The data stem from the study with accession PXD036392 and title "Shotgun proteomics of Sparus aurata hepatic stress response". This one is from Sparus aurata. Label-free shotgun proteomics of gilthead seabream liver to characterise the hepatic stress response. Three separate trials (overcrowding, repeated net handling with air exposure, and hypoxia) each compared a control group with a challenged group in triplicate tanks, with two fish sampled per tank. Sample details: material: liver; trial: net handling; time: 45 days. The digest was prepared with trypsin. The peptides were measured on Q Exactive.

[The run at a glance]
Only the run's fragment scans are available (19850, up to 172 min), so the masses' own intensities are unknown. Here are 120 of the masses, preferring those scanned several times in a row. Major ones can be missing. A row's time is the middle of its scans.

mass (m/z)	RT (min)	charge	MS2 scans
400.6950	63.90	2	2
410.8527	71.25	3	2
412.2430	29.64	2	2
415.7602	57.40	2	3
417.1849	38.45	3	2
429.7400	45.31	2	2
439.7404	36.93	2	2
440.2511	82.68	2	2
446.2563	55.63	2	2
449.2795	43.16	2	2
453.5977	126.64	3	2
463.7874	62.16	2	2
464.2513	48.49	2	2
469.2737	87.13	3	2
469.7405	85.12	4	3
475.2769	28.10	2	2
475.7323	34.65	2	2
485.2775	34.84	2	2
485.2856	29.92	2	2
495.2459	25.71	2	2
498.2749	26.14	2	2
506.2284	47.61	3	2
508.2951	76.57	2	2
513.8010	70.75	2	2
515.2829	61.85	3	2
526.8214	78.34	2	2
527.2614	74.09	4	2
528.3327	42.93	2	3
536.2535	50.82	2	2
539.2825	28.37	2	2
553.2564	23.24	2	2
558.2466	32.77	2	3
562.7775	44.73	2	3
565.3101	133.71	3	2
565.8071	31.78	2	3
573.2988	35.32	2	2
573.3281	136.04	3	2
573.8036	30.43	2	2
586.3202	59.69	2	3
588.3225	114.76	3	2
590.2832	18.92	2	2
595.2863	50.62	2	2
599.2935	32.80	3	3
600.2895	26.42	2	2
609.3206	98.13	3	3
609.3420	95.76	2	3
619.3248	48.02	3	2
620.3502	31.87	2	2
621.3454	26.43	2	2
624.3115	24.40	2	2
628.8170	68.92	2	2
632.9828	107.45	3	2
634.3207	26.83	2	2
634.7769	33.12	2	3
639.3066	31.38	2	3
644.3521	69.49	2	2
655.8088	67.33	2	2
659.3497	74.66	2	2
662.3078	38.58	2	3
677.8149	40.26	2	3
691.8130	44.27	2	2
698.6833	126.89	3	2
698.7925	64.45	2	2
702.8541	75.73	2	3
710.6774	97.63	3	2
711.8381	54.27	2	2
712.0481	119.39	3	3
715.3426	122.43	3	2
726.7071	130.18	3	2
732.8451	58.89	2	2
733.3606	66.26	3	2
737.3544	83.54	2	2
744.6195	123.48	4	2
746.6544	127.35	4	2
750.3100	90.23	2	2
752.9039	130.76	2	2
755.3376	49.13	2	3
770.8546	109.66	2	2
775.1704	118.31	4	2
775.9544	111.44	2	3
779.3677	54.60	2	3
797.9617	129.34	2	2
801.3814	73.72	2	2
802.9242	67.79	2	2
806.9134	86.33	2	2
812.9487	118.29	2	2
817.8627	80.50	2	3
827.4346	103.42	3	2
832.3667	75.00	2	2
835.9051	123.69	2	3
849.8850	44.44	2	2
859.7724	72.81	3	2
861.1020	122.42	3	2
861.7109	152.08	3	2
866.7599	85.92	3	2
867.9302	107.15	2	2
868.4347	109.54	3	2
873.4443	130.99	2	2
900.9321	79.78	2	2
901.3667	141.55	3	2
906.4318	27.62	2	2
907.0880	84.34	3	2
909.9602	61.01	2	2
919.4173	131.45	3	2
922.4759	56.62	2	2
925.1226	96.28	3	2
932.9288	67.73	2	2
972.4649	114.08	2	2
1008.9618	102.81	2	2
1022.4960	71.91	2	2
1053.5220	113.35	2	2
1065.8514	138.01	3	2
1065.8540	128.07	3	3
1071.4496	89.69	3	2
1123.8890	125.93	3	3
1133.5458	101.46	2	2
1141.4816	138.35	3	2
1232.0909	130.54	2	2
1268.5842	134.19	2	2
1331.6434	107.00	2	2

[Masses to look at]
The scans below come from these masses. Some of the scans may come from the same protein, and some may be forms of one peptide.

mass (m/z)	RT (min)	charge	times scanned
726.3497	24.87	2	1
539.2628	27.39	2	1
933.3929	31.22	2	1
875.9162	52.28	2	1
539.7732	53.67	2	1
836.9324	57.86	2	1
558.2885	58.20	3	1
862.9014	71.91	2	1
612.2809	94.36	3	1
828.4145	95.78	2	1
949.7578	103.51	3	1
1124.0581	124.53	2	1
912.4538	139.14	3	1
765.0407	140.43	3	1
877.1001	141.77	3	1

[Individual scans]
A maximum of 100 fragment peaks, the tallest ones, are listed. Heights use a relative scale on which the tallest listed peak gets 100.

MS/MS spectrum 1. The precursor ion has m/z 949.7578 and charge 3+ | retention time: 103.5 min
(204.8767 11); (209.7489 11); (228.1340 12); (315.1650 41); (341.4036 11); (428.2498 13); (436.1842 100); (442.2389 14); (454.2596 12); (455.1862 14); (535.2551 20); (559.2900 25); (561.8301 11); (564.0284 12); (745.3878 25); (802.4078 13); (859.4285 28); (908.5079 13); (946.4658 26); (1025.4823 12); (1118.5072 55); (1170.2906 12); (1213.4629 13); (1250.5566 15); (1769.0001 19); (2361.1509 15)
Fragment matches: 436.1842 = y3 +C[+57.0215]EK; 535.2551 = y4 +V; 745.3878 = y6 +PL; 802.4078 = y7 +G; 859.4285 = y8 +G; 946.4658 = y9 +S; 1118.5072 = y11 +GD; 315.1650 = b3 +ISN; 428.2498 = b4 +L; 559.2900 = b5 +M; 228.1340 = NL internal
Best match: ISNLMIC[+57.0215]AGASGASSC[+57.0215]M[+15.9949]GDSGGPLVC[+57.0215]EK selected as M+2
Probability: 0.85
Source protein: chymotrypsin (CTRB2, A0A671VC77)

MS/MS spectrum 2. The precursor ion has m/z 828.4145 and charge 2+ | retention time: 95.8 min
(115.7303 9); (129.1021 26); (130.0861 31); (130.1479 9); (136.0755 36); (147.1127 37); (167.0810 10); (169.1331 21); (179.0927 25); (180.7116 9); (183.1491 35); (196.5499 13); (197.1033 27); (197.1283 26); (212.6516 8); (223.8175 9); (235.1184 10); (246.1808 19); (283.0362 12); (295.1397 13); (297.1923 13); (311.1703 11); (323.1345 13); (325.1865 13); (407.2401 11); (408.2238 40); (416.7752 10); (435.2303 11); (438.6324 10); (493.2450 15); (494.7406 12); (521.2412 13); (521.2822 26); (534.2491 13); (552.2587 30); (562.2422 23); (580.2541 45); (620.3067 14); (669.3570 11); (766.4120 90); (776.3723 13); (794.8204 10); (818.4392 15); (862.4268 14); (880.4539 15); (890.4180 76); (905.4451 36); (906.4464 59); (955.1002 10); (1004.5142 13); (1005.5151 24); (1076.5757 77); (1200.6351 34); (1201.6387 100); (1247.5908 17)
Fragment matches: 147.1127 = y1 +K; 246.1808 = y2 +V; 669.3570 = y5 +PYY; 766.4120 = y6 +P; 880.4539 = y7 +N; 1076.5757 = y9 +PV; 580.2541 = b5; 776.3723 = b7 +PV; 890.4180 = b8 +N; 1247.5908 = b11 +PPY; 129.1021 = y1-H2O; 130.0861 = y1-NH3; 562.2422 = b5-H2O; 534.2491 = b10-NH3^2; 552.2587 = a5; 862.4268 = a8; 311.1703 = PVN internal; 408.2238 = PVNP internal; 521.2412 = PPYY internal; 620.3067 = PPYYV internal; 136.0755 = Y immonium
Best match: C[+39.9949]LVSHPVNPPYYVK
Probability: 0.70
Source protein: Crystallin, lambda 1 (CRYL1, A0A671UE50), if the peptide is right

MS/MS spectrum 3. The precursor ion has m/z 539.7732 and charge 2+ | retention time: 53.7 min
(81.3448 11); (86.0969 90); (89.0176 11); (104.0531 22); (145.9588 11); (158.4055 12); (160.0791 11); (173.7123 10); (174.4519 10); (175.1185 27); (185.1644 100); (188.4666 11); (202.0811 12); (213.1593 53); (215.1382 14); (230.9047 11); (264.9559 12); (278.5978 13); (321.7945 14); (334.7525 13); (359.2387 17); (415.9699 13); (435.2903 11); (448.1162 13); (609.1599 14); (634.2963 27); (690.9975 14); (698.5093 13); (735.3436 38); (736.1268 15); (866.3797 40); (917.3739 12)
Fragment matches: 175.1185 = y1 +R; 359.2387 = y3 +LA; 634.2963 = y5 +C[+57.0215]D; 735.3436 = y6 +T; 866.3797 = y7 +M; 213.1593 = b2 +VL; 185.1644 = a2; 86.0969 = L/I immonium; 104.0531 = M immonium
Best match: VLMTC[+57.0215]DLAR
Probability: 0.99
Source protein: Dehydrogenase/reductase (SDR family) member 1 (DHRS1, A0A671XF69)

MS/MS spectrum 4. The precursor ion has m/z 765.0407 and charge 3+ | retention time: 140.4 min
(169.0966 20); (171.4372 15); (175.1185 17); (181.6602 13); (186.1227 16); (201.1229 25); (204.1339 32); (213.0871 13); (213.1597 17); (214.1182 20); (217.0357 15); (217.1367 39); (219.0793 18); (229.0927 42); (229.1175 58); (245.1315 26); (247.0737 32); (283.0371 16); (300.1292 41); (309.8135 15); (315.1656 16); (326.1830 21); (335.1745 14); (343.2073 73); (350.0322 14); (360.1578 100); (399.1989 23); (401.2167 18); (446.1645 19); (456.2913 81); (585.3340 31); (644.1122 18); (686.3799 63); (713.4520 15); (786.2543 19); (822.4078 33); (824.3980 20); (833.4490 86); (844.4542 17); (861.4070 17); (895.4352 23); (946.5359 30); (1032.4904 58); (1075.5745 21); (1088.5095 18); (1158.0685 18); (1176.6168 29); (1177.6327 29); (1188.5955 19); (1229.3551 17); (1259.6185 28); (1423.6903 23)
Fragment matches: 204.1339 = y2 +GK; 335.1745 = y3 +M; 824.3980 = y7; 895.4352 = y8 +A; 1032.4904 = y9 +H; 1259.6185 = y12 +AGV; 861.4070 = y16^2; 229.1175 = b2 +LD; 360.1578 = b3 +M; 186.1227 = y2-H2O; 1088.5095 = b10-NH3; 201.1229 = a2; 300.1292 = NNA internal; 399.1989 = VNNA internal
Best match: LDMLVNNAYAGVHAVFENMGK
Probability: 0.99
Source protein: Dehydrogenase/reductase (SDR family) member 1 (DHRS1, A0A671XF69)

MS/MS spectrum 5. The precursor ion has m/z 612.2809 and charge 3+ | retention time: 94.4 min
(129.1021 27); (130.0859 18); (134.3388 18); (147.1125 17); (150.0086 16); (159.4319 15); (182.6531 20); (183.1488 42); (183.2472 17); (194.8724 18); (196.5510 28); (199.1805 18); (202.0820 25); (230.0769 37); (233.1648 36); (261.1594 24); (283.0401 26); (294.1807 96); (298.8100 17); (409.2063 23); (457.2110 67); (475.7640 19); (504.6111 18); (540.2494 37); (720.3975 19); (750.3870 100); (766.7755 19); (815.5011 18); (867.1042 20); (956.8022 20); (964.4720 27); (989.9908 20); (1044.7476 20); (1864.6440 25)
Fragment matches: 147.1125 = y1 +K; 294.1807 = y2 +F; 409.2063 = y3 +D; 540.2494 = y4 +M; 750.3870 = y6 +PI; 230.0769 = b2 +ND; 129.1021 = y1-H2O; 130.0859 = y1-NH3; 202.0820 = a2; 457.2110 = PIMD internal
Best match: NDMVNHC[+57.0215]TIPIMDFK
Probability: 0.90
Source protein: Sulfotransferase (LOC115584909, A0A671VKS3)

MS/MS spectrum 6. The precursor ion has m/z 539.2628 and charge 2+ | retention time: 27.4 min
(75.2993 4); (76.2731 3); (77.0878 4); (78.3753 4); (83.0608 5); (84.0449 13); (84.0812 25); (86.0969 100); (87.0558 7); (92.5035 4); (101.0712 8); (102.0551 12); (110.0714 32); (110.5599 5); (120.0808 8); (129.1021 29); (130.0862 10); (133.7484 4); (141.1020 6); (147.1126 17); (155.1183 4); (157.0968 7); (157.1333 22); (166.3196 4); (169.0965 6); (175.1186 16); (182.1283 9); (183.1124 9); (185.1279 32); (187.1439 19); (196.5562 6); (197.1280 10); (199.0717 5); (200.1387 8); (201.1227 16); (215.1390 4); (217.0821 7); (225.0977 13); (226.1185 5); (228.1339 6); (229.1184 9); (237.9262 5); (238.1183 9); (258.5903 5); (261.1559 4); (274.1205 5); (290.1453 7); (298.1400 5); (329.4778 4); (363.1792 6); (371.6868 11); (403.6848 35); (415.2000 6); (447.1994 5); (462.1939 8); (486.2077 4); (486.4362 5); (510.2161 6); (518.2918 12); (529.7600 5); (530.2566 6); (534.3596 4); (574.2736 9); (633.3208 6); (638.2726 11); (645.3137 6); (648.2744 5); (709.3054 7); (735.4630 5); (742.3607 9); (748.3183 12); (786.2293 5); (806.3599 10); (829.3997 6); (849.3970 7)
Fragment matches: 175.1186 = y1 +R; 363.1792 = y3 +GM; 510.2161 = y4 +M[+15.9949]; 638.2726 = y5 +Q; 709.3054 = y6 +A; 806.3599 = y7 +P; 403.6848 = y7^2; 447.1994 = y8^2 +S; 185.1279 = b2 +LA; 574.2736 = y5-CH4SO; 645.3137 = y6-CH4SO; 742.3607 = y7-CH4SO; 371.6868 = y7-CH4SO^2; 829.3997 = y8-CH4SO; 415.2000 = y8-CH4SO^2; 157.1333 = a2; 530.2566 = p-H2O^2; 84.0449 = Q-NH3 immonium; 86.0969 = L/I immonium; 101.0712 = Q immonium
Best match: LASPAQM[+15.9949]GMR
Probability: 0.95
Source protein: chymotrypsin (CTRB2, A0A671VC77)

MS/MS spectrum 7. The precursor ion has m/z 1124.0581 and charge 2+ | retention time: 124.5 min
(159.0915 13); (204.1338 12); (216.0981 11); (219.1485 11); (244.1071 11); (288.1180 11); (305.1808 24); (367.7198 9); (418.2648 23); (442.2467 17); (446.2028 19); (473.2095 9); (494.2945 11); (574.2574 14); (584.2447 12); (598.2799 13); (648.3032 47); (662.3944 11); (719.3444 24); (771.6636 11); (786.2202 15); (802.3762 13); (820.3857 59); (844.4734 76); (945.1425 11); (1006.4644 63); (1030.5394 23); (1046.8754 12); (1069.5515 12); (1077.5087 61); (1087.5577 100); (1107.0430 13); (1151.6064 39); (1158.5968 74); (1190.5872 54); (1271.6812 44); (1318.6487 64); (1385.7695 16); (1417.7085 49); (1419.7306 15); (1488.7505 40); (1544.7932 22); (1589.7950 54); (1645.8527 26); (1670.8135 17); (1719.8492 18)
Fragment matches: 204.1338 = y2 +GK; 305.1808 = y3 +T; 418.2648 = y4 +L; 844.4734 = y8; 1030.5394 = y10 +GE; 1087.5577 = y11 +G; 1158.5968 = y12 +A; 1271.6812 = y13 +L; 1544.7932 = y15 +C[+57.0215]L; 1645.8527 = y16 +T; 288.1180 = b3 +TEG; 1069.5515 = y11-H2O; 584.2447 = b6-H2O; 446.2028 = ATC[+57.0215]L internal; 159.0915 = W immonium
Best match: TEGWGATC[+57.0215]LLAGGEPTVELTGK
Probability: 0.90
Source protein: Glycerate kinase (GLYCTK, A0A671W8V3)

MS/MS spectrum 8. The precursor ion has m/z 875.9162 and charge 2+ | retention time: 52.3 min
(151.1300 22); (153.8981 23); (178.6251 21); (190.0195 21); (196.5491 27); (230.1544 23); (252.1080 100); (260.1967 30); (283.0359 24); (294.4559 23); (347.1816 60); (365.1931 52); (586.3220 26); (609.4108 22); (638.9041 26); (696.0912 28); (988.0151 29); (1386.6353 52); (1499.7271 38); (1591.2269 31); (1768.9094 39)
Fragment matches: 260.1967 = y2 +IK; 1386.6353 = y13; 1499.7271 = y14 +L; 252.1080 = b2 +HN; 365.1931 = b3 +L; 347.1816 = b3-H2O
Best match: HNLPDADAQEAAEEIK
Probability: 0.60
Source protein: Glycerate kinase (GLYCTK, A0A671W8V3), if the peptide is right

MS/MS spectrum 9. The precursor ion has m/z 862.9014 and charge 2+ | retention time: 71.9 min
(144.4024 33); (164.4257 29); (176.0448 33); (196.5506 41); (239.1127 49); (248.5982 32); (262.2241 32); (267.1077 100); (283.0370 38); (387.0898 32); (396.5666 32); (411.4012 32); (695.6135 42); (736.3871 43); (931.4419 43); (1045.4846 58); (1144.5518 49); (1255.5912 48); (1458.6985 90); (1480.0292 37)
Fragment matches: 931.4419 = y8; 1045.4846 = y9 +N; 1144.5518 = y10 +V; 1458.6985 = y12 +WQ; 267.1077 = b2 +HE; 1255.5912 = y11-NH3; 239.1127 = a2
Best match: HEWQVNGLDDIQDR
Probability: 0.90
Source protein: Cofilin 2 (muscle) (CFL2, A0A671YIH5)

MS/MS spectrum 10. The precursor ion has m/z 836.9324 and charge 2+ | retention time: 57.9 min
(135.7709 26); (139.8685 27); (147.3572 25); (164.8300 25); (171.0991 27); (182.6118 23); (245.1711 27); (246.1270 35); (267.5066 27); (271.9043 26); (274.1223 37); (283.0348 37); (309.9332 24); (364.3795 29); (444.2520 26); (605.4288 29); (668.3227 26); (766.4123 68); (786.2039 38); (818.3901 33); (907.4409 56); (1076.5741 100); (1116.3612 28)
Fragment matches: 766.4123 = y6; 1076.5741 = y9 +PVN; 274.1223 = b2 +C[+57.0215]L; 907.4409 = b8; 246.1270 = a2
Best match: C[+57.0215]LVSHPVNPPYYVK
Probability: 0.60
Source protein: Crystallin, lambda 1 (CRYL1, A0A671UE50), if the peptide is right

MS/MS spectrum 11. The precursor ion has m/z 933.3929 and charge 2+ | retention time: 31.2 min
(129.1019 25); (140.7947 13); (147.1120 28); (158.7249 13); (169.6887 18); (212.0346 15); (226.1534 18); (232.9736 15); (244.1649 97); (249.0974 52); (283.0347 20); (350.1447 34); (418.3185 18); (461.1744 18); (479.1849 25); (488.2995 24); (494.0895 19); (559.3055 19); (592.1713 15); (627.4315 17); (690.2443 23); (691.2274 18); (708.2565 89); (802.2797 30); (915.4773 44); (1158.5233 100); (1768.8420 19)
Fragment matches: 147.1120 = y1 +K; 244.1649 = y2 +P; 559.3055 = y5 +SDI; 1158.5233 = y11; 249.0974 = b2 +[-17.0265]-QH; 350.1447 = b3 +T; 479.1849 = b4 +E; 708.2565 = b6 +ND; 129.1019 = y1-H2O; 226.1534 = y2-H2O; 461.1744 = b4-H2O; 690.2443 = b6-H2O; 691.2274 = b6-NH3
Best match: [-17.0265]-QHTENDPGNSEDSDIPK
Probability: 0.90
Source protein: Thioredoxin-like 1 (TXNL1, A0A671V7N9)

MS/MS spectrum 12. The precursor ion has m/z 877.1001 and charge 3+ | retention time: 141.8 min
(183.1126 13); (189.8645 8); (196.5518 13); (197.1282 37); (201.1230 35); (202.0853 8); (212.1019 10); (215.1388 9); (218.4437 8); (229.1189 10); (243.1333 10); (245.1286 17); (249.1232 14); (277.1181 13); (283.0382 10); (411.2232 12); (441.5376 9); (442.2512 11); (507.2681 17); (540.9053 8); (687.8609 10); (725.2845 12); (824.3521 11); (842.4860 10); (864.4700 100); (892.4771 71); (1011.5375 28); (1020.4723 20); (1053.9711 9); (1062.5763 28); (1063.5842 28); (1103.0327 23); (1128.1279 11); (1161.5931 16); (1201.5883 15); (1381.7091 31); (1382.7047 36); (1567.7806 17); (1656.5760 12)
Fragment matches: 507.2681 = y4; 864.4700 = y7 +PFL; 1011.5375 = y8 +F; 1381.7091 = y11 +PC[+57.0215]I; 1567.7806 = y13 +GE; 1103.0327 = y20^2; 229.1189 = b2 +EV; 201.1230 = a2; 411.2232 = PVVD internal; 1382.7047 = y11 isotope
Best match: EVPVVDGGTAHGEPC[+57.0215]IFPFLFQGR
Probability: 0.90
Source protein: Protein sel-1 homolog 1 (SEL1L, A0A671YDA7)

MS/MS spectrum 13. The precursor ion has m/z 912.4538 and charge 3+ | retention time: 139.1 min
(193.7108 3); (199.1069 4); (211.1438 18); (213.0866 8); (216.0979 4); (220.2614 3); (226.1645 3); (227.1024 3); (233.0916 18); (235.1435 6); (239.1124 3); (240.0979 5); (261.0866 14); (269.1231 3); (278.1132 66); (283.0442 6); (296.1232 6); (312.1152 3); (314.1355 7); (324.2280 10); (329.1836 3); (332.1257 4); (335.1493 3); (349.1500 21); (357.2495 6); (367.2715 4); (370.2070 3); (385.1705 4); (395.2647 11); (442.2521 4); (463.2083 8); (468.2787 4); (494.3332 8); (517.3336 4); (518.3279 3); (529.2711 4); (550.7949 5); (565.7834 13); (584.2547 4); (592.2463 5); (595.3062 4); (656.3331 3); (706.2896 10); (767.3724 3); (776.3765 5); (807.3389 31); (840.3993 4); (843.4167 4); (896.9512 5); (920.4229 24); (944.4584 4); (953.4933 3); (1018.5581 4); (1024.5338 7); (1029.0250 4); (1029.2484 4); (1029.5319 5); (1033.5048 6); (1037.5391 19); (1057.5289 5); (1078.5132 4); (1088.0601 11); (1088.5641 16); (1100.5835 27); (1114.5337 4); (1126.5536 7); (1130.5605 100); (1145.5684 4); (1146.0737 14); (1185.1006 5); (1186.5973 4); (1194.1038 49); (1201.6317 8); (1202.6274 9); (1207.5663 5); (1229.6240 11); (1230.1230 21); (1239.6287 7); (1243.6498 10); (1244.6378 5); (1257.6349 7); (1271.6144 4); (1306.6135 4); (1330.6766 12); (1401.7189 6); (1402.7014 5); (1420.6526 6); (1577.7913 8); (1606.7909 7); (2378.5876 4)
Fragment matches: no assignments
Best match: no peptide assigned

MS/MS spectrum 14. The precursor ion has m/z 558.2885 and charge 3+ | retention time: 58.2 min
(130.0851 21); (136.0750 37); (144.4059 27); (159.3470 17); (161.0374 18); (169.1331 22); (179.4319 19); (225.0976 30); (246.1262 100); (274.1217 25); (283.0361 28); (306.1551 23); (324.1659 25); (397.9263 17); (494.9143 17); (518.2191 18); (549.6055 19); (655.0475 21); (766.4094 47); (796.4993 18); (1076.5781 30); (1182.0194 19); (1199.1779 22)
Fragment matches: 766.4094 = y6; 1076.5781 = y9 +PVN; 274.1217 = b2 +C[+57.0215]L; 130.0851 = y1-NH3; 246.1262 = a2; 225.0976 = SH internal; 306.1551 = VSH-H2O internal; 324.1659 = VSH internal; 136.0750 = Y immonium
Best match: C[+57.0215]LVSHPVNPPYYVK
Probability: 0.60
Source protein: Crystallin, lambda 1 (CRYL1, A0A671UE50), if the peptide is right

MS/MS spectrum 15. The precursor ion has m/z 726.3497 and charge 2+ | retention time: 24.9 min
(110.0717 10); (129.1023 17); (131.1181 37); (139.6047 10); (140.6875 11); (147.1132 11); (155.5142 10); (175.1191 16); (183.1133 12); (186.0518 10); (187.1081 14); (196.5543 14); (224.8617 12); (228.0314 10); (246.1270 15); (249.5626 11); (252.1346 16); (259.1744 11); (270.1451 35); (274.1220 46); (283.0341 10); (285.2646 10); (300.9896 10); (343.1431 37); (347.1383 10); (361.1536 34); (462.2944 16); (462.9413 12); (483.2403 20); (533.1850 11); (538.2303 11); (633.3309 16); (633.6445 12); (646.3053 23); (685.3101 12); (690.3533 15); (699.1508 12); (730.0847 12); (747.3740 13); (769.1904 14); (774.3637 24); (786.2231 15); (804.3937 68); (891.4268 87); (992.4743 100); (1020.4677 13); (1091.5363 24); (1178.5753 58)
Fragment matches: no assignments
Best match: no reliable match

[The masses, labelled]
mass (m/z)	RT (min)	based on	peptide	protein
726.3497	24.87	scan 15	unknown	-
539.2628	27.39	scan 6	LASPAQM[+15.9949]GMR	CTRB2
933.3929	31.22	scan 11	[-17.0265]-QHTENDPGNSEDSDIPK	TXNL1
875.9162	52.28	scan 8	HNLPDADAQEAAEEIK (uncertain)	GLYCTK, if the peptide is right
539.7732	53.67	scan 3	VLMTC[+57.0215]DLAR	DHRS1
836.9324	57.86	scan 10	C[+57.0215]LVSHPVNPPYYVK (uncertain)	CRYL1, if the peptide is right
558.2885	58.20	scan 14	C[+57.0215]LVSHPVNPPYYVK (uncertain)	CRYL1, if the peptide is right
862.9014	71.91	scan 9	HEWQVNGLDDIQDR	CFL2
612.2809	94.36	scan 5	NDMVNHC[+57.0215]TIPIMDFK	Sulfotransferase (A0A671VKS3)
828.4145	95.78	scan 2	C[+39.9949]LVSHPVNPPYYVK (uncertain)	CRYL1, if the peptide is right
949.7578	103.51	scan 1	ISNLMIC[+57.0215]AGASGASSC[+57.0215]M[+15.9949]GDSGGPLVC[+57.0215]EK selected as M+2	CTRB2
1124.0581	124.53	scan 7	TEGWGATC[+57.0215]LLAGGEPTVELTGK	GLYCTK
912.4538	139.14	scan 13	unknown	-
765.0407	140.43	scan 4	LDMLVNNAYAGVHAVFENMGK	DHRS1
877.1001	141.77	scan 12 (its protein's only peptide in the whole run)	EVPVVDGGTAHGEPC[+57.0215]IFPFLFQGR	SEL1L (rests on one peptide)

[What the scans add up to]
- Scans 1 and 6: 2 peptides of chymotrypsin (CTRB2, A0A671VC77). These scans cover residues 154-163 and 222-249 of its 291 residues.
- Scans 3 and 4: 2 peptides of Dehydrogenase/reductase (SDR family) member 1 (DHRS1, A0A671XF69). These scans cover residues 84-104 and 249-257 of its 310 residues.